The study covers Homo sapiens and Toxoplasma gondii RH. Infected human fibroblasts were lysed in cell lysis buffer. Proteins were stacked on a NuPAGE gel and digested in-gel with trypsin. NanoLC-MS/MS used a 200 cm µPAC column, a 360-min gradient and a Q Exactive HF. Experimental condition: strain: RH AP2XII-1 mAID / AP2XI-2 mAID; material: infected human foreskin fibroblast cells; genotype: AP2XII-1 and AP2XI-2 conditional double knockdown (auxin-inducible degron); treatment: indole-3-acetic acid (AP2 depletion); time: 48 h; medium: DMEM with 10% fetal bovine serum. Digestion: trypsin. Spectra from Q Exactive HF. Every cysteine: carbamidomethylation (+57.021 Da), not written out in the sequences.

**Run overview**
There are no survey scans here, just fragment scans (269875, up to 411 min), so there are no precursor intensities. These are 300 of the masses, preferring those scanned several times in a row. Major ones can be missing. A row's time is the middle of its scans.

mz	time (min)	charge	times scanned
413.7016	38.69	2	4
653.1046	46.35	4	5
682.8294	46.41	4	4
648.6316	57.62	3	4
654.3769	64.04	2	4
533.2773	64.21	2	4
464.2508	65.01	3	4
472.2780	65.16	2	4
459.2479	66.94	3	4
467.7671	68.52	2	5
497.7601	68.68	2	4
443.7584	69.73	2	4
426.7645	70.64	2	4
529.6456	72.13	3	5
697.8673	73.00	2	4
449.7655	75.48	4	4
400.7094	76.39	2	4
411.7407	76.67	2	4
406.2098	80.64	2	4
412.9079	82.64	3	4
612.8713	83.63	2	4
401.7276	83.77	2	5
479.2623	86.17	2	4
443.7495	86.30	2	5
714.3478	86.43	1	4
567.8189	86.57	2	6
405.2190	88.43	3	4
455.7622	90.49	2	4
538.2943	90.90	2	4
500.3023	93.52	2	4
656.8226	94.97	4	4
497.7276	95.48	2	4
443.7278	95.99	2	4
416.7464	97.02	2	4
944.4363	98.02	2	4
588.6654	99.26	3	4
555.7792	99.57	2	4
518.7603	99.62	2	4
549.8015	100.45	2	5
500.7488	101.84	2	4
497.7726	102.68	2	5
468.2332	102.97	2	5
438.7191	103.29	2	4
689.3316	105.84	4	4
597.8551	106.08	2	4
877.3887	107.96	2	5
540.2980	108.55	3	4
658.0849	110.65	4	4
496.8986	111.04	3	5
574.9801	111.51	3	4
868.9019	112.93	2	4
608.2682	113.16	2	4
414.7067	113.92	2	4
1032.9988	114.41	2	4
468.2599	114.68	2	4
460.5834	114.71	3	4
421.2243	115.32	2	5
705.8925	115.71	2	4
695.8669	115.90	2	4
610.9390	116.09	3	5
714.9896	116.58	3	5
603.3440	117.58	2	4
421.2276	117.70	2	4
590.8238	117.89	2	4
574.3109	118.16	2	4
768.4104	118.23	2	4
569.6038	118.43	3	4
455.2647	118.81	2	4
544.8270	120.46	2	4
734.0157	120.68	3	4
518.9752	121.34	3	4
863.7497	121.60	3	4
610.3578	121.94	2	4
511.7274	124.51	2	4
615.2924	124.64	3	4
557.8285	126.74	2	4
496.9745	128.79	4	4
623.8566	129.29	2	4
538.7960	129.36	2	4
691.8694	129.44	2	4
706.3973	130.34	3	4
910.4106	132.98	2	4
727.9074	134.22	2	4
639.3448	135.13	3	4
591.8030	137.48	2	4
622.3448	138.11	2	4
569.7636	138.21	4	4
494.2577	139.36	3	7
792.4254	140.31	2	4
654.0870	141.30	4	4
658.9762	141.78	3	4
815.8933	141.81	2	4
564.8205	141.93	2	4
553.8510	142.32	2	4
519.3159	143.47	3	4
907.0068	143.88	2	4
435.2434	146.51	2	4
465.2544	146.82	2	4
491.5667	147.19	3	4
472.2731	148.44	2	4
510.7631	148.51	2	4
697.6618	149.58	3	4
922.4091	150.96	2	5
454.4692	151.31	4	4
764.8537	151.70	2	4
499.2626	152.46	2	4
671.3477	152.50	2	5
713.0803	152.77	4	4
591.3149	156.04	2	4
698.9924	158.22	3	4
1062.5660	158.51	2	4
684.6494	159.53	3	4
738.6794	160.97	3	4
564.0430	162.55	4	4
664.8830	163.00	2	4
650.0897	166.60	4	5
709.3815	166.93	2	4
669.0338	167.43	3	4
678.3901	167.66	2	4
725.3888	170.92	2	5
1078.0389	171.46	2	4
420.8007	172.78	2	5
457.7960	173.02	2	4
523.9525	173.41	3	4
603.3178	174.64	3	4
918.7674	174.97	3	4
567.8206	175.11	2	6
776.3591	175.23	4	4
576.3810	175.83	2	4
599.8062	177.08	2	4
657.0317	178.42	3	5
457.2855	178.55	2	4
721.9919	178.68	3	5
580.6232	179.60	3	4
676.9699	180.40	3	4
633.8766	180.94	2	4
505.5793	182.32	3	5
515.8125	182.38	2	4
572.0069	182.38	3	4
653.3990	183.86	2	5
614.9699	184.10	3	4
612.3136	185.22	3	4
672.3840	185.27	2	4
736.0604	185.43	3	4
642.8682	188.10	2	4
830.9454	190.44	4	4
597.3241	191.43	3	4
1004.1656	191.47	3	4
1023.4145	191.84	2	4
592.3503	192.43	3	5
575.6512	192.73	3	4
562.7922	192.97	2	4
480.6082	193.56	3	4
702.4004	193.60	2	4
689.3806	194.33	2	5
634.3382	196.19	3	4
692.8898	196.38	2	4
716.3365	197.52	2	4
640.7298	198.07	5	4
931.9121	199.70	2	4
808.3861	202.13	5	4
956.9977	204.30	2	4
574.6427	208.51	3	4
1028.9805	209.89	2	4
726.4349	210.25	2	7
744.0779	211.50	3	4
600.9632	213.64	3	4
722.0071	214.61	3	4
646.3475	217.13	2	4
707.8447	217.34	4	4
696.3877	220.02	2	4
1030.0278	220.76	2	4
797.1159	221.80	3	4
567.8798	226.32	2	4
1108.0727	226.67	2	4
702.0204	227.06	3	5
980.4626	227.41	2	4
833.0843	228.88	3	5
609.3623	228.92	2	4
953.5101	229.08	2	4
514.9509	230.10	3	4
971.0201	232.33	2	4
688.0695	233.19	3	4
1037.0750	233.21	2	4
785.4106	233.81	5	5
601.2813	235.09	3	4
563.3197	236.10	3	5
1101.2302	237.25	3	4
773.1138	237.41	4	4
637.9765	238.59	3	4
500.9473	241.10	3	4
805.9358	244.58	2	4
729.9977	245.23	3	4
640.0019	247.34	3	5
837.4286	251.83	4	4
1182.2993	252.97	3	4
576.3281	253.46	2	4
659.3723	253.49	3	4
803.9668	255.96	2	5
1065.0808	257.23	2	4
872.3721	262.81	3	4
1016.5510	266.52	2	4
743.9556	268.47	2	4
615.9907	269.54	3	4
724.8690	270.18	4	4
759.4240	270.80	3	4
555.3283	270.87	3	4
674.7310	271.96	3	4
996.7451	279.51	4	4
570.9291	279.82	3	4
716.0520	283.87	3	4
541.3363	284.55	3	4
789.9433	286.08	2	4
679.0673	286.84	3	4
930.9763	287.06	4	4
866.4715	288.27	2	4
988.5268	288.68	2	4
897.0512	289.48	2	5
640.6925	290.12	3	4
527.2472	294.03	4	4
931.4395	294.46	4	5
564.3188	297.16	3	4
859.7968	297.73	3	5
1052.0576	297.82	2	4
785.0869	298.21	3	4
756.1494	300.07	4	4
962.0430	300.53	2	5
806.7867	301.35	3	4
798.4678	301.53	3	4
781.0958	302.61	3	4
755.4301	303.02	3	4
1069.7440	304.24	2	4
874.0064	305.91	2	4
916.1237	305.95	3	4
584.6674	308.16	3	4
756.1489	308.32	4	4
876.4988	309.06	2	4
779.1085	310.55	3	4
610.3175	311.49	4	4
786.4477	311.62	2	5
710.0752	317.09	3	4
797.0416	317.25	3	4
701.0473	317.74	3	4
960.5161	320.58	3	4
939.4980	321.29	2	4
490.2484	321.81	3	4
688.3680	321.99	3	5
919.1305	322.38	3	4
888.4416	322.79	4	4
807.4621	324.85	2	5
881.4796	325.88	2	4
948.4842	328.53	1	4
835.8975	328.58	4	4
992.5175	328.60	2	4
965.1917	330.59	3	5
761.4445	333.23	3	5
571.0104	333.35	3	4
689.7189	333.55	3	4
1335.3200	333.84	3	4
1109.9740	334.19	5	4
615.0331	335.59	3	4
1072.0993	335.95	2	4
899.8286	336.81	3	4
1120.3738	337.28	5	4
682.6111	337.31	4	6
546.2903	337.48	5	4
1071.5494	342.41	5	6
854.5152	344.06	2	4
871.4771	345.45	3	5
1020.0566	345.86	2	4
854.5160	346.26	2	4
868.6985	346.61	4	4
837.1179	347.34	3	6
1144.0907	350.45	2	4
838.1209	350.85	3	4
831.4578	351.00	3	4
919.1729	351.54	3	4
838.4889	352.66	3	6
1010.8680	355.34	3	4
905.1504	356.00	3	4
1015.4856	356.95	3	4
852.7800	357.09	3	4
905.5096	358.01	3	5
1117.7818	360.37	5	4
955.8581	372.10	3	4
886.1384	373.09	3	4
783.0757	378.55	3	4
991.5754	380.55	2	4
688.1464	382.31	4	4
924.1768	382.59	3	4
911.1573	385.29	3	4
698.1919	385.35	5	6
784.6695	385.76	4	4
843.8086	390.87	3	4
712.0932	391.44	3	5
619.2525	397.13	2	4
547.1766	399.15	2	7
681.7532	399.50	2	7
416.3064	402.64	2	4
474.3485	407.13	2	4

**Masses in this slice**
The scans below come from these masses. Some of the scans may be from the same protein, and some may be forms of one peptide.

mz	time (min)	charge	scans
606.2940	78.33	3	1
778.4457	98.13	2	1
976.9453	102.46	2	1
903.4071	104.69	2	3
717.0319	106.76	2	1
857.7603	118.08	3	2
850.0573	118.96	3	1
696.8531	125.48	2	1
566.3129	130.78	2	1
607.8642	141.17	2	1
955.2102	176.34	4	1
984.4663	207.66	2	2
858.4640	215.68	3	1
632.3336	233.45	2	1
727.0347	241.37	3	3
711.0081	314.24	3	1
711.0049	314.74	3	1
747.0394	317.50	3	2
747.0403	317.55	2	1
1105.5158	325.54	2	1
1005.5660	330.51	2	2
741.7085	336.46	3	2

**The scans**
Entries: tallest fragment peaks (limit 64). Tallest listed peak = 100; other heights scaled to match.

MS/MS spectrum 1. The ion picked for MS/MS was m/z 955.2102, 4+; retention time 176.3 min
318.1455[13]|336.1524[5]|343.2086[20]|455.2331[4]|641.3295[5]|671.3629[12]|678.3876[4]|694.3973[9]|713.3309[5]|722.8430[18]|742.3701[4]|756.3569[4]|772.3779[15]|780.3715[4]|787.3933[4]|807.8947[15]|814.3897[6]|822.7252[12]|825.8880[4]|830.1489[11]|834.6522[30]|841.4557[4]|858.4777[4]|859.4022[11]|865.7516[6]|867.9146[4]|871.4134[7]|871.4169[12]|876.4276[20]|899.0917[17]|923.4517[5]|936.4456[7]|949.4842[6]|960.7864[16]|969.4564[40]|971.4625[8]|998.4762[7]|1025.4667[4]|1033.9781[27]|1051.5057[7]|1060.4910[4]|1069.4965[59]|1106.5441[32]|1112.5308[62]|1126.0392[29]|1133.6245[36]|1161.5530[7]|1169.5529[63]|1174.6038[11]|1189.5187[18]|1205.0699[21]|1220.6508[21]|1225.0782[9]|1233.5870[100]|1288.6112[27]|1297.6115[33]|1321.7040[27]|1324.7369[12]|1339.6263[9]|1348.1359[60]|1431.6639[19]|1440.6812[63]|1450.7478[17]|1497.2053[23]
Ions assigned: 1233.5870 = y25^2 | 1169.5529 = y23^2 | 1440.6812 = y29^2 | 1112.5308 = y34^3 | 1348.1359 = y27^2 | 1069.4965 = y21^2 | 969.4564 = y19^2 | 1297.6115 = y26^2 | 1126.0392 = y22^2 | 1288.6112 = y26-18^2 | 1033.9781 = y20^2 | 1497.2053 = y30^2 | 1205.0699 = y24^2 | 876.4276 = y17^2 | 343.2086 = y3 | 1431.6639 = y29-18^2 | 722.8430 = y14^2 | 899.0917 = y27^3 | 960.7864 = y29^3 | 807.8947 = y16^2 | 772.3779 = y15^2 | 318.1455 = b3-18 | 871.4169 = y35^4 | 822.7252 = y25^3 | 671.3629 = y6 | 1339.6263 = y27-17^2 | 1225.0782 = y25-17^2 | 971.4625 = y9 | 1161.5530 = y35^3 | 998.4762 = y30^3 | 336.1524 = b3 | 713.3309 = y21^3 | 1060.4910 = y21-18^2 | 867.9146 = y17-17^2 | 1025.4667 = y20-17^2
First choice: TSFFPSASLGQTQGASLAEGEHAVGSSLEQGDGRDPAR (very high)
Source protein: DNA replication licensing factor MCM6 (BN1205_069990, A0A125YGJ7, Toxoplasma gondii)

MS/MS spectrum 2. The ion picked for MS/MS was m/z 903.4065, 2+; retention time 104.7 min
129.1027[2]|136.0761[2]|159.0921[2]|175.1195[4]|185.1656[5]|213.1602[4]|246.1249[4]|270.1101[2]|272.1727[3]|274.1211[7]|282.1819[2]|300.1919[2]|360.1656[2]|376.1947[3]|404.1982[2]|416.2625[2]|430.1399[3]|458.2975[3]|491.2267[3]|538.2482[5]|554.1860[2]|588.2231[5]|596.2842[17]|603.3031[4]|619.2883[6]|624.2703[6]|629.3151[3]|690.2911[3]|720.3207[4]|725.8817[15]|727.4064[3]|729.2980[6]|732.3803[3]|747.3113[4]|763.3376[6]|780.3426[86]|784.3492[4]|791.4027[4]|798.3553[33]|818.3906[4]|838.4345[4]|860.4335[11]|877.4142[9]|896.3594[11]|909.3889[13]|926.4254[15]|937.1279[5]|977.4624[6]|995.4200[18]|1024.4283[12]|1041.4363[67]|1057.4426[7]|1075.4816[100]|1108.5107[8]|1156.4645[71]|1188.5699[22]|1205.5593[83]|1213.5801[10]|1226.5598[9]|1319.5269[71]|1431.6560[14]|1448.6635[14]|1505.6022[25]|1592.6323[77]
Ions assigned: 1075.4816 = y10 | 1188.5699 = y11 | 1431.6560 = y13 | 1057.4426 = b9 | 729.2980 = b6 | 538.2482 = y10^2 | 175.1195 = y1 | 818.3906 = y8 | 430.1399 = b4 | 159.0921 = Imm-W | 416.2625 = y4
First choice: CPDGWLPCAESDAVAR as its M+2 isotope (high)
Source protein: Thrombospondin type 1 domain-containing protein (TGRH88_065850, A0A7J6JXE5, Toxoplasma gondii)

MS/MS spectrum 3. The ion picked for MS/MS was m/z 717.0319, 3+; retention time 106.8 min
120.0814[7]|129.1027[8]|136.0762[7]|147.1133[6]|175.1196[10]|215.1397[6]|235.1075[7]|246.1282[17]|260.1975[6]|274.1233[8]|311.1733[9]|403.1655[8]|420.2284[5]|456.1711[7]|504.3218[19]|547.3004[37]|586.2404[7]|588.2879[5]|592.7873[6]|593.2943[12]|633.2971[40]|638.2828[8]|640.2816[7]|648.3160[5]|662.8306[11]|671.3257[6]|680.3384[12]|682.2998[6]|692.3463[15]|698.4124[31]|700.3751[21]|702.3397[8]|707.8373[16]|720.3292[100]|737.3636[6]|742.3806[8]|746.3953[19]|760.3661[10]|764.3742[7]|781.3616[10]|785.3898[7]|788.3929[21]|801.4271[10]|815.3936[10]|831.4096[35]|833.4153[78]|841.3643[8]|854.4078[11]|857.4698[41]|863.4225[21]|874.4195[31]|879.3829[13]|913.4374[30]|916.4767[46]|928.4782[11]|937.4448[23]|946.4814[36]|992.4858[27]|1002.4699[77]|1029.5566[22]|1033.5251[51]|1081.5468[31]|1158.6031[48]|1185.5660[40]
Ions assigned: 720.3292 = y7 | 833.4153 = y8 | 1002.4699 = b9 | 1033.5251 = y10 | 1185.5660 = b11-17 | 633.2971 = y6 | 547.3004 = b5 | 593.2943 = b11-18^2+i | 928.4782 = y9-18 | 175.1196 = y1 | 815.3936 = y8-18 | 311.1733 = internal-PNV | 638.2828 = internal-PNVPDD | 456.1711 = internal-PDDQ | 592.7873 = b11-18^2
First choice: VHPNVPDDQLSLLSSGANER as its M+1 isotope (high)
Source protein: DNA replication licensing factor MCM6 (BN1205_069990, A0A125YGJ7, Toxoplasma gondii)

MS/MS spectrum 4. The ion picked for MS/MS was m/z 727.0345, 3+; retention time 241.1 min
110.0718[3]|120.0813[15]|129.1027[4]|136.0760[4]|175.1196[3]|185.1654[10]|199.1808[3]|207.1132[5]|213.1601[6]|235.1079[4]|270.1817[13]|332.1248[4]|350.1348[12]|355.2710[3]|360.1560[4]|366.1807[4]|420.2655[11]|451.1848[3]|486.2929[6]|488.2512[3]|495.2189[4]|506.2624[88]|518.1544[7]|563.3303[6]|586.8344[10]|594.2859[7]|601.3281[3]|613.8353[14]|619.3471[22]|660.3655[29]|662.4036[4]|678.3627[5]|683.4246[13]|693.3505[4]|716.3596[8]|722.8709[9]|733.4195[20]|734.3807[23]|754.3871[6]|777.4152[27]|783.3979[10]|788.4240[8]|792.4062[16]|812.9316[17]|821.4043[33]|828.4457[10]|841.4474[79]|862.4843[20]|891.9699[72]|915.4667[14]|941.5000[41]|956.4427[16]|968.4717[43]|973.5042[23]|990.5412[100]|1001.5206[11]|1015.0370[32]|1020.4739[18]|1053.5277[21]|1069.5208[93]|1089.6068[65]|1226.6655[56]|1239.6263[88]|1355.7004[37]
Ions assigned: 990.5412 = y8 | 1089.6068 = y9 | 1226.6655 = y10 | 1355.7004 = y11 | 973.5042 = y8-17 | 862.4843 = y7 | 792.4062 = y13^2 | 120.0813 = Imm-F | 613.8353 = y10^2 | 915.4667 = y15^2 | 350.1348 = b3 | 783.3979 = y13-18^2 | 563.3303 = y4 | 678.3627 = y11^2 | 207.1132 = a2 | 366.1807 = internal-VEH | 662.4036 = y5 | 235.1079 = b2 | 332.1248 = b3-18 | 495.2189 = internal-EVEH | 175.1196 = y1 | 110.0718 = Imm-H
First choice: FSDFVEVEHVQEAVQIFR (very high)
Source protein: DNA replication licensing factor MCM6 (BN1205_069990, A0A125YGJ7, Toxoplasma gondii)

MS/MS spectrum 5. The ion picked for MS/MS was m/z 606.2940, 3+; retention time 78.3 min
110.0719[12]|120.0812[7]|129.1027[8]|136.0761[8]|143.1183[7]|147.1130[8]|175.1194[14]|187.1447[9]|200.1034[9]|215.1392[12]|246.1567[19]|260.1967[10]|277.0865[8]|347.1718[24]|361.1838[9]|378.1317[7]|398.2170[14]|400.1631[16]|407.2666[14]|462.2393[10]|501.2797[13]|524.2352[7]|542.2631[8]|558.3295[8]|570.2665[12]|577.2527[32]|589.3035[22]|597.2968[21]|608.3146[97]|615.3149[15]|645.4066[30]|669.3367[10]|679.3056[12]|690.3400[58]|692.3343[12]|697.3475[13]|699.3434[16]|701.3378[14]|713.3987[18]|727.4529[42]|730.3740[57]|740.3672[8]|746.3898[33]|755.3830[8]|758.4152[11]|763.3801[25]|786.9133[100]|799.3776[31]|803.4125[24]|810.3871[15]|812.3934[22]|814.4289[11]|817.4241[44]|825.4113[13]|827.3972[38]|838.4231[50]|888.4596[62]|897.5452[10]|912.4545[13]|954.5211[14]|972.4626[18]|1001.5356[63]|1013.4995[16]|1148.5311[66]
Ions assigned: 1148.5311 = y10 | 690.3400 = y6 | 827.3972 = b8 | 577.2527 = y5 | 246.1567 = y2 | 972.4626 = b9-18 | 400.1631 = internal-FDH | 810.3871 = y7-17 | 175.1194 = y1 | 570.2665 = b5 | 110.0719 = Imm-H | 669.3367 = b6 | 361.1838 = y3 | 740.3672 = b7 | 136.0761 = Imm-Y | 120.0812 = Imm-F | 143.1183 = a2
First choice: AVFDHVASYHLTDDAR (very high)
Source protein: DNA replication licensing factor MCM6 (BN1205_069990, A0A125YGJ7, Toxoplasma gondii)

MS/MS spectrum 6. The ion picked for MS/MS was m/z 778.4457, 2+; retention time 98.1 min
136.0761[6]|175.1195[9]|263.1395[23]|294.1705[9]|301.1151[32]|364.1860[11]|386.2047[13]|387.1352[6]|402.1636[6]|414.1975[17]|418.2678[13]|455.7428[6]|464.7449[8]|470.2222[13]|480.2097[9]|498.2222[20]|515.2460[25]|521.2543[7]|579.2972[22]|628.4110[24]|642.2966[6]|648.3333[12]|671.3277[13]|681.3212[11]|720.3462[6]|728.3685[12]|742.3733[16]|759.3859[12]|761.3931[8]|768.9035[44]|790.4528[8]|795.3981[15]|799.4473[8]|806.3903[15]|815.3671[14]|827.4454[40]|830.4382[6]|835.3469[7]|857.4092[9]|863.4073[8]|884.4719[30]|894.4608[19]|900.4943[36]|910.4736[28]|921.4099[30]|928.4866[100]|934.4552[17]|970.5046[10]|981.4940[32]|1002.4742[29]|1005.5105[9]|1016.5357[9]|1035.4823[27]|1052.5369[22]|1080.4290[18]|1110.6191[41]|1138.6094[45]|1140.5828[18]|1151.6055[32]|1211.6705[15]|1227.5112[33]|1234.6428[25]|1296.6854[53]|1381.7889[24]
Ions assigned: 928.4866 = b9 | 1296.6854 = b13 | 1138.6094 = b11 | 827.4454 = b8 | 900.4943 = a9 | 910.4736 = b9-18 | 628.4110 = y6 | 1381.7889 = y14-18 | 418.2678 = y4 | 728.3685 = b7 | 799.4473 = a8 | 464.7449 = b9^2 | 455.7428 = b9-18^2 | 402.1636 = internal-NEAS
First choice: RNEASLGVTPLTGLK (high)
Source protein: DNA replication licensing factor MCM6 (BN1205_069990, A0A125YGJ7, Toxoplasma gondii)

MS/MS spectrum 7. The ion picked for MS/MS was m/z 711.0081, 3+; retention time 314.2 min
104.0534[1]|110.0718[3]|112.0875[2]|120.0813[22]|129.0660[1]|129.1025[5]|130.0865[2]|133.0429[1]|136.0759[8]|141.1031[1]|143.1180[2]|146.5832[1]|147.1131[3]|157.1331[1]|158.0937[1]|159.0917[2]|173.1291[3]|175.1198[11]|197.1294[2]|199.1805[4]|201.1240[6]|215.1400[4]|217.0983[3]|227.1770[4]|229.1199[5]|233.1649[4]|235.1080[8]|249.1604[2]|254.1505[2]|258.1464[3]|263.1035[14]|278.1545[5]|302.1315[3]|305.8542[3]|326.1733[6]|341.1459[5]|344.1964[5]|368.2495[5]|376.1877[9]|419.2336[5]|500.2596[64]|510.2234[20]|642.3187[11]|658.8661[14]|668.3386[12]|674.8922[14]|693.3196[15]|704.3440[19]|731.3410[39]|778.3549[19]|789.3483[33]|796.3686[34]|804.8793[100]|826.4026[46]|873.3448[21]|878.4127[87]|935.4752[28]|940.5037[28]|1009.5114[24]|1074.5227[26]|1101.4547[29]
Ions assigned: 804.8793 = y13^2 | 878.4127 = y14^2 | 731.3410 = y12^2 | 796.3686 = y13-17^2 | 120.0813 = Imm-F | 510.2234 = y8^2 | 263.1035 = b2 | 175.1198 = y1 | 376.1877 = b3 | 235.1080 = a2 | 201.1240 = internal-DL-28 | 229.1199 = internal-DL | 199.1805 = internal-LI-28 | 215.1400 = internal-TL | 227.1770 = internal-LI | 112.0875 = Imm-R-17 | 197.1294 = internal-TL-18 | 158.0937 = y1-17
First choice: FDLFFTLIDEADEERDR (high)
Source protein: DNA replication licensing factor MCM6 (BN1205_069990, A0A125YGJ7, Toxoplasma gondii)

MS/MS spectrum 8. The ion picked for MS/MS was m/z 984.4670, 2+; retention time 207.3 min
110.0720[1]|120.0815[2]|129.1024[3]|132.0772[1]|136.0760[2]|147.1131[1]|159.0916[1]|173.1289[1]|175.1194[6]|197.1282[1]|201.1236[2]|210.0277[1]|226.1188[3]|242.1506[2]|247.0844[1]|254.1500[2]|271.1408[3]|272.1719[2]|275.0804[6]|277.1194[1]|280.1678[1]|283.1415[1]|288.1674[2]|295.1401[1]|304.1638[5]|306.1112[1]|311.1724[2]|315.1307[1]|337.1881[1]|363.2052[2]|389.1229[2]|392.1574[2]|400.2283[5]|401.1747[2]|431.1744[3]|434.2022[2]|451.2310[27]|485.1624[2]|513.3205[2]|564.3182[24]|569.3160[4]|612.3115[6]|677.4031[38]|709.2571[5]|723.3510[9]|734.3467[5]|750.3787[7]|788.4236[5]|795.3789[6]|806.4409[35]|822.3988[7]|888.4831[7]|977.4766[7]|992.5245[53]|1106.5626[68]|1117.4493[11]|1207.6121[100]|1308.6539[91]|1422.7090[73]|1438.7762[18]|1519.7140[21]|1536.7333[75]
Ions assigned: 1207.6121 = y9 | 1308.6539 = y10 | 1536.7333 = y12 | 1422.7090 = y11 | 1106.5626 = y8 | 992.5245 = y7 | 677.4031 = y5 | 806.4409 = y6 | 451.2310 = y3 | 564.3182 = y4 | 1519.7140 = y12-17 | 175.1194 = y1 | 275.0804 = internal-NC | 788.4236 = y6-18 | 304.1638 = y2 | 271.1408 = b3 | 431.1744 = b4 | 129.1024 = a2 | 434.2022 = y3-17 | 389.1229 = internal-NCN | 120.0815 = Imm-F | 247.0844 = internal-NC-28 | 159.0916 = Imm-W | 277.1194 = internal-FE
First choice: GVNCNNTTNWELLFER as its M+1 isotope (very high)
Source protein: DNA replication licensing factor MCM6 (BN1205_069990, A0A125YGJ7, Toxoplasma gondii)

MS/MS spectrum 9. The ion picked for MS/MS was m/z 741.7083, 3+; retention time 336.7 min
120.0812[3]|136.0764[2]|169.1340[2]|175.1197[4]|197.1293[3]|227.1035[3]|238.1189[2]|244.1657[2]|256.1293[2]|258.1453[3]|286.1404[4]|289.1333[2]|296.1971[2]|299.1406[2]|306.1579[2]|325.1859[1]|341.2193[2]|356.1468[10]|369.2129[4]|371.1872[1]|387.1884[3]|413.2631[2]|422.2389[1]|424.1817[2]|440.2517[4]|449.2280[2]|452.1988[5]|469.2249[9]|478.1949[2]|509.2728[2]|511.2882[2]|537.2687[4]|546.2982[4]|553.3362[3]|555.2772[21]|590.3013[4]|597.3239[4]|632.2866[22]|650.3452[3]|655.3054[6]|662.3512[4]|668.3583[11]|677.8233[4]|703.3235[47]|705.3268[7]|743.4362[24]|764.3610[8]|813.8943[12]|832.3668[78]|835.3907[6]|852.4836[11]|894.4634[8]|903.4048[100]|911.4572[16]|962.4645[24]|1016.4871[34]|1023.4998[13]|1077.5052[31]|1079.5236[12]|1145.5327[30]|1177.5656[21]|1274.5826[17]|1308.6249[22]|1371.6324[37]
Ions assigned: 903.4048 = y7 | 832.3668 = y6 | 703.3235 = y5 | 1371.6324 = y11 | 1016.4871 = y8 | 1145.5327 = y9 | 962.4645 = y17-18^2 | 632.2866 = y4 | 555.2772 = internal-PSAIAD | 1274.5826 = y10 | 852.4836 = b9 | 356.1468 = internal-PEE | 469.2249 = y3 | 440.2517 = b5 | 175.1197 = y1 | 369.2129 = b4 | 227.1035 = internal-PE | 553.3362 = b6 | 341.2193 = a4 | 238.1189 = internal-APS-18 | 256.1293 = internal-APS | 306.1579 = y2 | 136.0764 = Imm-Y | 289.1333 = y2-17 | 422.2389 = b5-18
First choice: LAPSAIADLPEEIAEAYYMR (very high)
Source protein: DNA replication licensing factor MCM6 (BN1205_069990, A0A125YGJ7, Toxoplasma gondii)

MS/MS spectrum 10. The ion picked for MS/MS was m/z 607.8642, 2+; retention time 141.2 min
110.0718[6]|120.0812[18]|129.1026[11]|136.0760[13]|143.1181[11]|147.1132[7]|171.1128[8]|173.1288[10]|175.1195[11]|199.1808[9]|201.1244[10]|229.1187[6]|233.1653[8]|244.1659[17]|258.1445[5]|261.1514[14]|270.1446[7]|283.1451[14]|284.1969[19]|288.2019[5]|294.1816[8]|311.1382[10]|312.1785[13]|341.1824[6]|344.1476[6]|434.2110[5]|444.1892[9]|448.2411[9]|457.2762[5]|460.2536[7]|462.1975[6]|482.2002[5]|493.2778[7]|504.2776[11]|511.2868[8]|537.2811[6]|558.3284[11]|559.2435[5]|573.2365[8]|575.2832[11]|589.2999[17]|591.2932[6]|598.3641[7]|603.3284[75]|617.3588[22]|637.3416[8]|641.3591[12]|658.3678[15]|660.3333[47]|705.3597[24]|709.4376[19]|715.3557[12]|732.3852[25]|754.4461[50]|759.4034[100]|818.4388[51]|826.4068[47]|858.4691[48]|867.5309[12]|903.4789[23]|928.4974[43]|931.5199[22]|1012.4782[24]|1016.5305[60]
Ions assigned: 818.4388 = y8 | 754.4461 = y8-64 | 705.3597 = y7 | 931.5199 = y9 | 284.1969 = b3 | 244.1659 = y2 | 867.5309 = y9-64 | 641.3591 = y7-64 | 558.3284 = y6 | 143.1181 = a2 | 129.1026 = y1-18 | 171.1128 = b2 | 147.1132 = y1 | 457.2762 = y5
First choice: GILLLM(ox)TGGVPK (very high)
Source protein: DNA replication licensing factor MCM6 (BN1205_069990, A0A125YGJ7, Toxoplasma gondii)

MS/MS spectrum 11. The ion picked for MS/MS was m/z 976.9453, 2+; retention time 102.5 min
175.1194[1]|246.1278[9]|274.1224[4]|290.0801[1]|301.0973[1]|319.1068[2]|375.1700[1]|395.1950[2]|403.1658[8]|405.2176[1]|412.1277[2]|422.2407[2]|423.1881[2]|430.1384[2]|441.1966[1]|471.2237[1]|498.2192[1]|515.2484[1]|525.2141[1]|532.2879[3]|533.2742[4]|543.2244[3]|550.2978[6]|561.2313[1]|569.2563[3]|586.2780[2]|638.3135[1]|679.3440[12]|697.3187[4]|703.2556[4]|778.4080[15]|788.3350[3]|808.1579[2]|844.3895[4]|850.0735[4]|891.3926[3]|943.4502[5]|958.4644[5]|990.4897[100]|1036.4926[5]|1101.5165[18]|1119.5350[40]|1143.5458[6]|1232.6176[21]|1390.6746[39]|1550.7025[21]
Ions assigned: 990.4897 = y8 | 1119.5350 = y9 | 1390.6746 = y12 | 1232.6176 = y10 | 1550.7025 = y13 | 1101.5165 = y9-18 | 778.4080 = y6 | 679.3440 = y5 | 246.1278 = a2 | 403.1658 = b3 | 550.2978 = y4 | 703.2556 = b6-18 | 274.1224 = b2 | 697.3187 = internal-PDVEQQ | 533.2742 = y4-17 | 569.2563 = internal-PDVEQ | 532.2879 = y4-18 | 319.1068 = internal-CGT | 422.2407 = y3 | 405.2176 = y3-17 | 301.0973 = internal-CGT-18 | 290.0801 = internal-EC | 441.1966 = internal-EPDV | 375.1700 = a3
First choice: CLECGTIEPDVEQQFK (very high)
Source protein: DNA replication licensing factor MCM6 (BN1205_069990, A0A125YGJ7, Toxoplasma gondii)

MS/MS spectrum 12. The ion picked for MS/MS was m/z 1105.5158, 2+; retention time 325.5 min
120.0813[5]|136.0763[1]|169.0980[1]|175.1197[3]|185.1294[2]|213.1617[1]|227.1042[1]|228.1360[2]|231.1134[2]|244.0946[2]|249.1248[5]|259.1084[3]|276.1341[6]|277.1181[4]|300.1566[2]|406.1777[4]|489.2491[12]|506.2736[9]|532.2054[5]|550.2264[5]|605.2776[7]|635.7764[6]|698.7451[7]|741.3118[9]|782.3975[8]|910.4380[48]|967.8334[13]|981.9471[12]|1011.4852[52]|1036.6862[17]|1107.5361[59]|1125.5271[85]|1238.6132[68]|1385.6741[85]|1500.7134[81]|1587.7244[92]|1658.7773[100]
Ions assigned: 1658.7773 = y14 | 1587.7244 = y13 | 1125.5271 = y9 | 1385.6741 = y11 | 1500.7134 = y12 | 1238.6132 = y10 | 1107.5361 = y9-18 | 1011.4852 = y8 | 910.4380 = y7 | 489.2491 = y3-17 | 506.2736 = y3 | 605.2776 = b5-18 | 276.1341 = internal-FQ | 120.0813 = Imm-F | 249.1248 = a2 | 277.1181 = b2 | 406.1777 = b3-18 | 259.1084 = b2-18 | 175.1197 = y1 | 228.1360 = internal-LN
First choice: EFFQASDFLNTGAFEW(diox)LR (high)
Source protein: DNA replication licensing factor MCM6 (BN1205_069990, A0A125YGJ7, Toxoplasma gondii)

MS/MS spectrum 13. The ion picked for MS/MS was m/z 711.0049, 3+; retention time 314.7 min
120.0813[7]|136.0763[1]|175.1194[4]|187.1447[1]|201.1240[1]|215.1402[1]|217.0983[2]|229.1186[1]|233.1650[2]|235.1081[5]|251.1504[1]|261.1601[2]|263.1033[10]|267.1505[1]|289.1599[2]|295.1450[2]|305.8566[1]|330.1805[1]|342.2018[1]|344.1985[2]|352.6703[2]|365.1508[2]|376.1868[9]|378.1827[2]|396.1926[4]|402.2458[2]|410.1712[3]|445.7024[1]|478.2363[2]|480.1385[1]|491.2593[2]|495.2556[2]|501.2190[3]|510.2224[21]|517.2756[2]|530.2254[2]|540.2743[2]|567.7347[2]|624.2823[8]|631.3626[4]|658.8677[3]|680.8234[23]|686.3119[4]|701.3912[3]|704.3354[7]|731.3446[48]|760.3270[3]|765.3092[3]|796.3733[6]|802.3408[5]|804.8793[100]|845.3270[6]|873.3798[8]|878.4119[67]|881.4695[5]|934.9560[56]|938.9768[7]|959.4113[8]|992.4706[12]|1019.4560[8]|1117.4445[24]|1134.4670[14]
The same precursor as scan 7. Recurring here: that scan's b2, b3, y1, y8^2, y12^2, y13^2 and y14^2.
Ions assigned: 804.8793 = y13^2 | 878.4119 = y14^2 | 934.9560 = y15^2 | 731.3446 = y12^2 | 1117.4445 = y9-17 | 680.8234 = y11^2 | 510.2224 = y8^2 | 1134.4670 = y9 | 992.4706 = y16^2 | 263.1033 = b2 | 376.1868 = b3 | 624.2823 = y10^2 | 704.3354 = y5 | 120.0813 = Imm-F | 796.3733 = y13-17^2 | 235.1081 = a2 | 802.3408 = y6-17 | 175.1194 = y1 | 396.1926 = internal-FFT | 501.2190 = y8-18^2 | 295.1450 = internal-FF | 352.6703 = y5^2 | 261.1601 = internal-LF | 378.1827 = internal-FFT-18 | 567.7347 = y9^2 | 530.2254 = internal-DEER | 233.1650 = internal-LF-28 | 445.7024 = y7^2 | 267.1505 = internal-FF-28 | 342.2018 = internal-LID | 215.1402 = internal-TL | 229.1186 = internal-DL | 187.1447 = internal-TL-28 | 201.1240 = internal-DL-28
First choice: FDLFFTLIDEADEERDR (very high)
Source protein: DNA replication licensing factor MCM6 (BN1205_069990, A0A125YGJ7, Toxoplasma gondii)

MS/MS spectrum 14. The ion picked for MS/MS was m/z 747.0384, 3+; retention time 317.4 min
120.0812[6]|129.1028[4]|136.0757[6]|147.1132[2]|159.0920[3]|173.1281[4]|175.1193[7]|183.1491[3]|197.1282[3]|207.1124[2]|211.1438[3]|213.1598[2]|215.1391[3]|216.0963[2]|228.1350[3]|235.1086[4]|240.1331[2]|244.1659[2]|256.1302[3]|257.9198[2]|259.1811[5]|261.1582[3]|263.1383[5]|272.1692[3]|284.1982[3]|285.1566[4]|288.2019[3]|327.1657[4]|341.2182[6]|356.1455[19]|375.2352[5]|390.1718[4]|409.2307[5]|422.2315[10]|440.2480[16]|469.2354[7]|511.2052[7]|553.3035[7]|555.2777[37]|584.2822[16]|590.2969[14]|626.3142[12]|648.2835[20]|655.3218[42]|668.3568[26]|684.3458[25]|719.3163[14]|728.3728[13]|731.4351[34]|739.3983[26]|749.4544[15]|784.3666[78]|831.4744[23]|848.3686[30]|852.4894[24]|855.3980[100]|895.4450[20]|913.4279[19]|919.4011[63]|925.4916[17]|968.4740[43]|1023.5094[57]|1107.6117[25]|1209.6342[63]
Compared with scan 9, the neutral mass is about 15.99 Da heavier. Shared peaks include that scan's b5, b9 and y1. Shifted by that mass: that scan's y4 to 648.2835, y5 to 719.3163, y6 to 848.3686, y7 to 919.4011.
Ions assigned: 855.3980 = y7-64 | 784.3666 = y6-64 | 919.4011 = y7 | 655.3218 = y5-64 | 555.2777 = internal-PSAIAD | 848.3686 = y6 | 739.3983 = b8 | 852.4894 = b9 | 648.2835 = y4 | 356.1455 = internal-PEE | 440.2480 = b5 | 584.2822 = y4-64 | 719.3163 = y5 | 422.2315 = b5-18 | 175.1193 = y1 | 136.0757 = Imm-Y | 327.1657 = internal-APSA | 256.1302 = internal-APS
First choice: LAPSAIADLPEEIAEAYYM(ox)R (high)
Source protein: DNA replication licensing factor MCM6 (BN1205_069990, A0A125YGJ7, Toxoplasma gondii)

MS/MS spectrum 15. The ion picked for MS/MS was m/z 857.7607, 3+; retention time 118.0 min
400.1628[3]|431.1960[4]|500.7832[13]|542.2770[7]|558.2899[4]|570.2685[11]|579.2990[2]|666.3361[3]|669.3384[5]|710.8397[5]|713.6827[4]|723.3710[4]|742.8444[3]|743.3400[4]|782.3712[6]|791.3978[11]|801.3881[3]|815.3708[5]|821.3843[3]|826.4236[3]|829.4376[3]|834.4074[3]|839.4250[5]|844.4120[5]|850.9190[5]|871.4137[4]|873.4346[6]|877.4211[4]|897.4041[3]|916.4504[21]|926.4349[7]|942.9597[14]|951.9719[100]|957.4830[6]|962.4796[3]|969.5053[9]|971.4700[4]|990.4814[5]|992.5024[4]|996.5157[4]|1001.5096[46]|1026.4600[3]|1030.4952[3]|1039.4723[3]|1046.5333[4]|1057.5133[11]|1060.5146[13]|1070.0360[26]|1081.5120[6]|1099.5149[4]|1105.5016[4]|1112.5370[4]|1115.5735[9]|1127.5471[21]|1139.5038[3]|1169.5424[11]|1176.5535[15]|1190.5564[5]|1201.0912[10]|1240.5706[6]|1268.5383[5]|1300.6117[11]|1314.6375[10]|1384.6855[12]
Against scan 5, this peptide measures about 754.40 Da heavier. Recurring here: scan 5's b5 and b6. Moved by the same mass: that scan's y3 to 1115.5735 (y9 here).
Ions assigned: 951.9719 = y16^2 | 1001.5096 = y17^2 | 1070.0360 = y18^2 | 916.4504 = y15^2 | 1127.5471 = b10 | 942.9597 = y16-18^2 | 500.7832 = y8^2 | 791.3978 = y13^2 | 570.2685 = b5 | 1314.6375 = y11-17 | 1201.0912 = y20^2 | 1115.5735 = y9 | 542.2770 = a5 | 1190.5564 = b21-17^2 | 669.3384 = b6 | 990.4814 = b9 | 558.2899 = y9^2 | 992.5024 = y17-18^2 | 400.1628 = internal-FDH | 666.3361 = y11^2 | 962.4796 = a9
First choice: AVFDHVASYHLTDDAREEVLQR (high)
Source protein: DNA replication licensing factor MCM6 (BN1205_069990, A0A125YGJ7, Toxoplasma gondii)

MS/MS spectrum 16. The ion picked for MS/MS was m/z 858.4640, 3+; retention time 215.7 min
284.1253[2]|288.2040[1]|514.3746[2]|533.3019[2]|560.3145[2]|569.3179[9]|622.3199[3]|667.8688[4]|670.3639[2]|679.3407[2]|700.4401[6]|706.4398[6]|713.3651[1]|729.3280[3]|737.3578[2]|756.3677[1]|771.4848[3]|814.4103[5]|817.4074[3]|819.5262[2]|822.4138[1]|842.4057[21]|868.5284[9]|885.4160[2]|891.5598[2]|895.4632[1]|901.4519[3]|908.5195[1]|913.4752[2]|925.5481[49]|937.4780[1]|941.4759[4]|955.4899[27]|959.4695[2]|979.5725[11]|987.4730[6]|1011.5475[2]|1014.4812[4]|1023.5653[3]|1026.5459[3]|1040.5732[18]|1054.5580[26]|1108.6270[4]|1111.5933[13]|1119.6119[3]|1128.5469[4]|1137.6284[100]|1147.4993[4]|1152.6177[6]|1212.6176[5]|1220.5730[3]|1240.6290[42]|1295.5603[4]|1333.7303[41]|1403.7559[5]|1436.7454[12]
Ions assigned: 1137.6284 = y11 | 925.5481 = y9 | 1240.6290 = b11 | 955.4899 = b8 | 1054.5580 = b9 | 842.4057 = b7 | 1040.5732 = y10 | 1111.5933 = b10 | 1436.7454 = b13 | 569.3179 = y11^2 | 868.5284 = y8 | 700.4401 = y6 | 814.4103 = a7 | 622.3199 = b5 | 1119.6119 = y11-18 | 560.3145 = y11-18^2 | 679.3407 = b6 | 514.3746 = y4 | 284.1253 = internal-GEP | 937.4780 = b18^2 | 288.2040 = y2 | 908.5195 = y9-17
First choice: LIEHEGYLVGEPVPDGPAGELLLR (very high)
Source protein: DNA replication licensing factor MCM6 (BN1205_069990, A0A125YGJ7, Toxoplasma gondii)

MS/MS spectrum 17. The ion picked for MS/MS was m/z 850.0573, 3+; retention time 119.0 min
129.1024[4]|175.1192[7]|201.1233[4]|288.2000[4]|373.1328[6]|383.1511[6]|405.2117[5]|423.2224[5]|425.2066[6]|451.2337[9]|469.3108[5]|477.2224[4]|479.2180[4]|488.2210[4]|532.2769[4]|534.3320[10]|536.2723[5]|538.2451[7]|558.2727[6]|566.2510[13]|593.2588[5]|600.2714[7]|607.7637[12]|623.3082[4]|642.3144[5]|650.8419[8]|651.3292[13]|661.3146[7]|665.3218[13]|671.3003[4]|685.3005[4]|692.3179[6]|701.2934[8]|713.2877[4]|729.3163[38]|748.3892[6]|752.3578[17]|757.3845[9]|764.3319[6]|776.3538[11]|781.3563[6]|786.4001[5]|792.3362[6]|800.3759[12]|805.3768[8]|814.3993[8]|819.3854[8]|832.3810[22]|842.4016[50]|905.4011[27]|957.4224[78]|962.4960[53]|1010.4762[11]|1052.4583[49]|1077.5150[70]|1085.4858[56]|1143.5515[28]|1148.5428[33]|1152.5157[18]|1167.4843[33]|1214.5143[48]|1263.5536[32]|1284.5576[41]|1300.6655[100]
Ions assigned: 957.4224 = b8 | 1077.5150 = y9 | 1085.4858 = b9 | 962.4960 = y8 | 842.4016 = b7 | 1214.5143 = b10 | 729.3163 = b6 | 1148.5428 = y10 | 832.3810 = y7-17 | 752.3578 = y6 | 665.3218 = y5 | 566.2510 = y4 | 607.7637 = b10^2 | 451.2337 = y3 | 814.3993 = a7 | 175.1192 = y1 | 600.2714 = b5 | 425.2066 = y7^2 | 373.1328 = internal-DQE | 479.2180 = b8^2
First choice: GQREEEIDQEADADLPSVDFER (very high)
Source protein: DNA replication licensing factor MCM6 (BN1205_069990, A0A125YGJ7, Toxoplasma gondii)

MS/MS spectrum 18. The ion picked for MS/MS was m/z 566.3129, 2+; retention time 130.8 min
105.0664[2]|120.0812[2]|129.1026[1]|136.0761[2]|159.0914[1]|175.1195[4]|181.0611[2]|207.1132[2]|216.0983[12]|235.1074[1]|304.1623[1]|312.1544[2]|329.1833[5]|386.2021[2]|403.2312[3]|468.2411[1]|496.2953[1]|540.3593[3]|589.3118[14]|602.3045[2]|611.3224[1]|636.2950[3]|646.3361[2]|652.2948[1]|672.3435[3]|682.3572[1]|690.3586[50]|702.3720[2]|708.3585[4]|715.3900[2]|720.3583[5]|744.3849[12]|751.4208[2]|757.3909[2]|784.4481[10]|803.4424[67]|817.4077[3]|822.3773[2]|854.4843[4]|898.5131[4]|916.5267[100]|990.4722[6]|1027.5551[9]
Ions assigned: 916.5267 = y7 | 803.4424 = y6 | 690.3586 = y5 | 589.3118 = y4 | 216.0983 = b2 | 1027.5551 = y8-17 | 329.1833 = b3 | 898.5131 = y7-18 | 175.1195 = y1 | 672.3435 = y5-18 | 403.2312 = y3 | 386.2021 = y3-17 | 312.1544 = b3-17 | 304.1623 = y2 | 159.0914 = Imm-W
First choice: SQLLTWVER (very high)
Source protein: DNA replication licensing factor MCM6 (BN1205_069990, A0A125YGJ7, Toxoplasma gondii)

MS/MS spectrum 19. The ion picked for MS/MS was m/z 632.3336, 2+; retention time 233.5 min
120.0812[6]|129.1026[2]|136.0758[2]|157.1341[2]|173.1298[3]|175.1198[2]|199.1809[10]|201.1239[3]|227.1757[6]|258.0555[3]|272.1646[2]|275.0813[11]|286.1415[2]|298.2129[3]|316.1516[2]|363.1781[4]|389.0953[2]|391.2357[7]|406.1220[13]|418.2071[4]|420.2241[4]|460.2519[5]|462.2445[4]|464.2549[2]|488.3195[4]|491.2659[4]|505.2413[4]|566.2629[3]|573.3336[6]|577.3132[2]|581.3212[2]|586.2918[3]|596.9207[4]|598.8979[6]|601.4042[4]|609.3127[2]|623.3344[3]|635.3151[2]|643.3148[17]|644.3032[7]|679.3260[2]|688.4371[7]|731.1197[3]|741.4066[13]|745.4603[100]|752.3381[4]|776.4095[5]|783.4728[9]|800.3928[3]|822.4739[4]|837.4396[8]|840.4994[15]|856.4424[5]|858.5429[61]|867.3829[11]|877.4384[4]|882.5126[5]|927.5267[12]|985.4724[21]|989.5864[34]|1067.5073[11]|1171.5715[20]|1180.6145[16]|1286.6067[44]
Ions assigned: 745.4603 = y7 | 858.5429 = y8 | 989.5864 = y9 | 406.1220 = b3 | 275.0813 = b2 | 688.4371 = y6 | 488.3195 = y4 | 601.4042 = y5 | 173.1298 = internal-SL-28 | 201.1239 = internal-SL | 258.0555 = b2-17 | 175.1198 = y1 | 389.0953 = b3-17
First choice: CNMLGSLLSIR (very high)
Source protein: DNA replication licensing factor MCM6 (BN1205_069990, A0A125YGJ7, Toxoplasma gondii)
Another precursor seems to contribute: LIALSIDSVEDHLAWSK (3+), giving 227.1757 = b2 | 298.2129 = b3 | 420.2241 = y3 | 491.2659 = y4 | 741.4066 = y6 | 985.4724 = y8 | 1171.5715 = y10 | 1286.6067 = y11

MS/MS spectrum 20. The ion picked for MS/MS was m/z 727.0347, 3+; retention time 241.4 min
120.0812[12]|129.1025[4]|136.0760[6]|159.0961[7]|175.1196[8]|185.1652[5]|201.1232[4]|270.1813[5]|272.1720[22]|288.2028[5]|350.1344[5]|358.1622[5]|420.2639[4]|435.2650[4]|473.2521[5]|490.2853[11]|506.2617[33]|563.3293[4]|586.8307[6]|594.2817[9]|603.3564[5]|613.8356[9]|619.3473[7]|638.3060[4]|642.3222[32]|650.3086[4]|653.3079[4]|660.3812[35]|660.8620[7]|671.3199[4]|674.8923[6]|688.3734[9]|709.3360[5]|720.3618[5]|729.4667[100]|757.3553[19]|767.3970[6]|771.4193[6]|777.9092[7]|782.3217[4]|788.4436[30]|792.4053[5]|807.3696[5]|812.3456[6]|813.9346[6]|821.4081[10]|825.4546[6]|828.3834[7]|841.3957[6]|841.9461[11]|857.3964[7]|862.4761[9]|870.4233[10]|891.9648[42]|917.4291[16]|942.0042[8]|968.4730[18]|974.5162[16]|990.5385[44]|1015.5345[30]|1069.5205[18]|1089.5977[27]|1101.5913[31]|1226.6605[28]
The same precursor as scan 4 and at about the same time. Shared peaks include that scan's y1, y4, y7, y8, y9, y10, y10^2 and y13^2.
Ions assigned: 990.5385 = y8 | 1226.6605 = y10 | 1089.5977 = y9 | 120.0812 = Imm-F | 841.9461 = y14^2 | 613.8356 = y10^2 | 862.4761 = y7 | 175.1196 = y1 | 792.4053 = y13^2 | 358.1622 = internal-EVE | 350.1344 = b3 | 650.3086 = b11-18^2 | 563.3293 = y4
First choice: FSDFVEVEHVQEAVQIFR (very high)
Source protein: DNA replication licensing factor MCM6 (BN1205_069990, A0A125YGJ7, Toxoplasma gondii)

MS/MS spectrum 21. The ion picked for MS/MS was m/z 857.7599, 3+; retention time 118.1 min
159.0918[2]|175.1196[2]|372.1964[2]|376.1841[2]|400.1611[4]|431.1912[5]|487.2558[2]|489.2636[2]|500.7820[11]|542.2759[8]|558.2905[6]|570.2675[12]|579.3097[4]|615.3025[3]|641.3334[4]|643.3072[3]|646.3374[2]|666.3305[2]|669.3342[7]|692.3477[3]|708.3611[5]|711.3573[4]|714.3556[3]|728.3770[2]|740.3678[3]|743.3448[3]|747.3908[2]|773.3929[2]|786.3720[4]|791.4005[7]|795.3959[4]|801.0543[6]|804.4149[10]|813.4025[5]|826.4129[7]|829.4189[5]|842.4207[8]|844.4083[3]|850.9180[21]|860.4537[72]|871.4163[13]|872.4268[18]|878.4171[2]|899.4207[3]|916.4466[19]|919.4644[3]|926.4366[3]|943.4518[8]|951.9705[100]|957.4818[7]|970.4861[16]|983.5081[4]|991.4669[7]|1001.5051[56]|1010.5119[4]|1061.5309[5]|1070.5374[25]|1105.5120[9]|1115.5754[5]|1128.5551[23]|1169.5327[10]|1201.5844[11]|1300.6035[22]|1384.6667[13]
Same precursor as scan 15 and at about the same time. Recurring here: scan 15's y8^2, y9, y9^2, y11^2, y13^2, y15^2, y16^2 and y17^2.
Ions assigned: 951.9705 = y16^2 | 1001.5051 = y17^2 | 916.4466 = y15^2 | 570.2675 = b5 | 500.7820 = y8^2 | 943.4518 = y16-17^2 | 669.3342 = b6 | 791.4005 = y13^2 | 801.0543 = y20^3 | 558.2905 = y9^2 | 1115.5754 = y9 | 1061.5309 = y18-17^2 | 786.3720 = b14^2 | 983.5081 = y8-17 | 400.1611 = internal-FDH | 714.3556 = y12-17^2 | 740.3678 = b7 | 175.1196 = y1 | 666.3305 = y11^2
First choice: AVFDHVASYHLTDDAREEVLQR (high)
Source protein: DNA replication licensing factor MCM6 (BN1205_069990, A0A125YGJ7, Toxoplasma gondii)

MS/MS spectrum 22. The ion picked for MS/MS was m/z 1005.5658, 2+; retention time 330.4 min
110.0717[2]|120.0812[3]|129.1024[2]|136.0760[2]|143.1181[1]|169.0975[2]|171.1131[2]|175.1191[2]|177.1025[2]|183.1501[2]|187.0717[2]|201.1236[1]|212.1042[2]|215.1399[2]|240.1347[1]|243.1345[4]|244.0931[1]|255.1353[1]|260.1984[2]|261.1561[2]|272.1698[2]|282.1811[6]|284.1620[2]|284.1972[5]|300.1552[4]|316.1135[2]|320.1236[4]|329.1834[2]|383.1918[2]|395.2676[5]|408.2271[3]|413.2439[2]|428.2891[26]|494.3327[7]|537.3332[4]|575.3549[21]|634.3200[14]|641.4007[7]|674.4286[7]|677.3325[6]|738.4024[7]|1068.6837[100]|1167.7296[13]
Ions assigned: 1068.6837 = y10 | 428.2891 = y4 | 575.3549 = y5 | 1167.7296 = y11 | 494.3327 = internal-PALLV | 674.4286 = y6 | 641.4007 = internal-PALLVF | 282.1811 = internal-PAL | 284.1972 = b3 | 395.2676 = internal-PALL | 300.1552 = internal-LEG | 243.1345 = internal-LE | 120.0812 = Imm-F | 215.1399 = internal-LE-28 | 413.2439 = b4 | 383.1918 = internal-DVPA | 129.1024 = y1-18 | 260.1984 = y2 | 171.1131 = b2 | 316.1135 = internal-EGE | 169.0975 = internal-PA | 187.0717 = internal-EG | 143.1181 = a2
First choice: GLLEGEEDVPALLVFPALK (very high)
Source protein: Thrombospondin type 1 domain-containing protein (TGRH88_065850, A0A7J6JXE5, Toxoplasma gondii)

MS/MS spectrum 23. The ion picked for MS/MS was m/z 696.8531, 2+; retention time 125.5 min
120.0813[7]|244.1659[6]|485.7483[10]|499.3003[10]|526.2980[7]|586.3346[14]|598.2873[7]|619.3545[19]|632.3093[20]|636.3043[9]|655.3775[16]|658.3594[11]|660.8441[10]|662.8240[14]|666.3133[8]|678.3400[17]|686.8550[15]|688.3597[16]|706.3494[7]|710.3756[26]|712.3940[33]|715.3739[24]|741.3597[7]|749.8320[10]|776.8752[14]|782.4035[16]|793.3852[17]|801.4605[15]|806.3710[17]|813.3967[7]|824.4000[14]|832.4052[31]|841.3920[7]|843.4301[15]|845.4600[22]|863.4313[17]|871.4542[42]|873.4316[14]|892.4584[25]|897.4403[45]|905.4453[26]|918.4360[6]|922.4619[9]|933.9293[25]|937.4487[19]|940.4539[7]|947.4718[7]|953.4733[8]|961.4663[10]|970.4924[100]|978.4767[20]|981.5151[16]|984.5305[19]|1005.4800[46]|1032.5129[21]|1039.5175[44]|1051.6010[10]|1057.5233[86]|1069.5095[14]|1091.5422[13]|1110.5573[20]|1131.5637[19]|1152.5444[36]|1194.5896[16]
Ions assigned: 1039.5175 = y9 | 892.4584 = y8 | 1110.5573 = y10 | 793.3852 = y7 | 120.0813 = Imm-F | 706.3494 = y6
First choice: GGPAAFVSSLACQK (high)
Source protein: Thrombospondin type 1 domain-containing protein (TGRH88_065850, A0A7J6JXE5, Toxoplasma gondii)

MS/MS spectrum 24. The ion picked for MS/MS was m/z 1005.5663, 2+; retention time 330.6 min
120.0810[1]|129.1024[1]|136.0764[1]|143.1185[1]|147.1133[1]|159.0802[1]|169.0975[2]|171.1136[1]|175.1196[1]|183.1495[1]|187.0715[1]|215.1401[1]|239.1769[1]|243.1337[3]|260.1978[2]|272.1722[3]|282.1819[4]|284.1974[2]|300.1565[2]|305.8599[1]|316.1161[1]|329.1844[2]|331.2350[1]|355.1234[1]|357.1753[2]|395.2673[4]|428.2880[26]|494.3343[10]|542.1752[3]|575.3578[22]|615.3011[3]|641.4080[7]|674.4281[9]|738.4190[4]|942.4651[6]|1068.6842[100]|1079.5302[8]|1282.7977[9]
Same precursor as scan 22 and at about the same time. Shared peaks include scan 22's b2, b3, y2, y4, y5, y6 and y10.
Ions assigned: 1068.6842 = y10 | 428.2880 = y4 | 575.3578 = y5 | 494.3343 = internal-PALLV | 674.4281 = y6 | 641.4080 = internal-PALLVF | 395.2673 = internal-PALL | 282.1819 = internal-PAL | 243.1337 = internal-LE | 284.1974 = b3 | 300.1565 = internal-LEG | 260.1978 = y2 | 169.0975 = internal-PA | 171.1136 = b2 | 316.1161 = internal-EGE | 331.2350 = y3 | 120.0810 = Imm-F | 129.1024 = y1-18 | 187.0715 = internal-EG | 143.1185 = a2 | 215.1401 = internal-LE-28 | 147.1133 = y1
First choice: GLLEGEEDVPALLVFPALK (very high)
Source protein: Thrombospondin type 1 domain-containing protein (TGRH88_065850, A0A7J6JXE5, Toxoplasma gondii)

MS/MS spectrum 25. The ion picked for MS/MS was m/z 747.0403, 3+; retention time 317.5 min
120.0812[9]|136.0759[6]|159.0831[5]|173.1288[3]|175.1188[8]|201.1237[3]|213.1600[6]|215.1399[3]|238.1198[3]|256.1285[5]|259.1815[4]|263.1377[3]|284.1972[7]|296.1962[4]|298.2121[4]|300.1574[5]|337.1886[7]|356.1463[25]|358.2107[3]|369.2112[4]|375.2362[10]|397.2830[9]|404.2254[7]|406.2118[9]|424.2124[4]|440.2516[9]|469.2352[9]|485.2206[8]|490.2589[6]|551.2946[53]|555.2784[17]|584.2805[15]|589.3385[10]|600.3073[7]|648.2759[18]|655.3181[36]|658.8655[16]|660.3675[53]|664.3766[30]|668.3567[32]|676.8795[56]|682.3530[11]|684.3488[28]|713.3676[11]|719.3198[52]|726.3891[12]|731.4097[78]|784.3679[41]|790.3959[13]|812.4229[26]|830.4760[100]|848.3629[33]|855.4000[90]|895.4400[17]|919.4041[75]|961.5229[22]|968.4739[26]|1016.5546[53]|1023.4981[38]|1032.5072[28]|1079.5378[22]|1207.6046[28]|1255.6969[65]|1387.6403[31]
Same precursor as scan 14 and at about the same time. The peaks in common include scan 14's b5, y1, y4, y5, y6 and y7.
Ions assigned: 855.4000 = y7-64 | 919.4041 = y7 | 719.3198 = y5 | 784.3679 = y6-64 | 655.3181 = y5-64 | 848.3629 = y6 | 1387.6403 = y11 | 1207.6046 = b12 | 648.2759 = y4 | 584.2805 = y4-64 | 440.2516 = b5 | 485.2206 = y3 | 175.1188 = y1 | 136.0759 = Imm-Y | 369.2112 = b4
First choice: LAPSAIADLPEEIAEAYYM(ox)R (very high)
Source protein: DNA replication licensing factor MCM6 (BN1205_069990, A0A125YGJ7, Toxoplasma gondii)

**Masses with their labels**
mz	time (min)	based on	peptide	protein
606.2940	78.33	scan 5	AVFDHVASYHLTDDAR	DNA replication licensing factor MCM6 (A0A125YGJ7)
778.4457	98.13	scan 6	RNEASLGVTPLTGLK	DNA replication licensing factor MCM6 (A0A125YGJ7)
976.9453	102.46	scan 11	CLECGTIEPDVEQQFK	DNA replication licensing factor MCM6 (A0A125YGJ7)
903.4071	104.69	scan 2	CPDGWLPCAESDAVAR as its M+2 isotope	TGRH88_065850
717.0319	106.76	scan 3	VHPNVPDDQLSLLSSGANER as its M+1 isotope	DNA replication licensing factor MCM6 (A0A125YGJ7)
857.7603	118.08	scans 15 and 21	AVFDHVASYHLTDDAREEVLQR	DNA replication licensing factor MCM6 (A0A125YGJ7)
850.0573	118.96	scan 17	GQREEEIDQEADADLPSVDFER	DNA replication licensing factor MCM6 (A0A125YGJ7)
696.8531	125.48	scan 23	GGPAAFVSSLACQK	TGRH88_065850
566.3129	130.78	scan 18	SQLLTWVER	DNA replication licensing factor MCM6 (A0A125YGJ7)
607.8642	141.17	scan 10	GILLLM(ox)TGGVPK	DNA replication licensing factor MCM6 (A0A125YGJ7)
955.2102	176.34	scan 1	TSFFPSASLGQTQGASLAEGEHAVGSSLEQGDGRDPAR	DNA replication licensing factor MCM6 (A0A125YGJ7)
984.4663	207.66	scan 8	GVNCNNTTNWELLFER as its M+1 isotope	DNA replication licensing factor MCM6 (A0A125YGJ7)
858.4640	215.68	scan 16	LIEHEGYLVGEPVPDGPAGELLLR	DNA replication licensing factor MCM6 (A0A125YGJ7)
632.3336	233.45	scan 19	CNMLGSLLSIR	DNA replication licensing factor MCM6 (A0A125YGJ7)
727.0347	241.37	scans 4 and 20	FSDFVEVEHVQEAVQIFR	DNA replication licensing factor MCM6 (A0A125YGJ7)
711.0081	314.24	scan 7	FDLFFTLIDEADEERDR	DNA replication licensing factor MCM6 (A0A125YGJ7)
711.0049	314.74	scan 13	FDLFFTLIDEADEERDR	DNA replication licensing factor MCM6 (A0A125YGJ7)
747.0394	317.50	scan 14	LAPSAIADLPEEIAEAYYM(ox)R	DNA replication licensing factor MCM6 (A0A125YGJ7)
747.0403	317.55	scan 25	LAPSAIADLPEEIAEAYYM(ox)R	DNA replication licensing factor MCM6 (A0A125YGJ7)
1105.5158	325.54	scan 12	EFFQASDFLNTGAFEW(diox)LR	DNA replication licensing factor MCM6 (A0A125YGJ7)
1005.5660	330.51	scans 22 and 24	GLLEGEEDVPALLVFPALK	TGRH88_065850
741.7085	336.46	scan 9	LAPSAIADLPEEIAEAYYMR	DNA replication licensing factor MCM6 (A0A125YGJ7)

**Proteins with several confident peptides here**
- Scans 1, 3, 4, 5, 6, 7, 8, 9, 10, 11, 12, 13, 14, 15, 16, 17, 18, 19, 20, 21 and 25: 16 peptides of DNA replication licensing factor MCM6 (BN1205_069990, A0A125YGJ7, Toxoplasma gondii). These scans cover residues 35-72, 104-123, 218-228, 248-263, 272-287, 362-376, 412-429, 458-469, 493-501, 620-658, 741-758, 879-922 and 948-969 of its 972 residues.
- Scans 2, 22, 23 and 24: 3 peptides of Thrombospondin type 1 domain-containing protein (TGRH88_065850, A0A7J6JXE5, Toxoplasma gondii). These scans cover residues 554-569, 1030-1048 and 1113-1126 of its 1218 residues.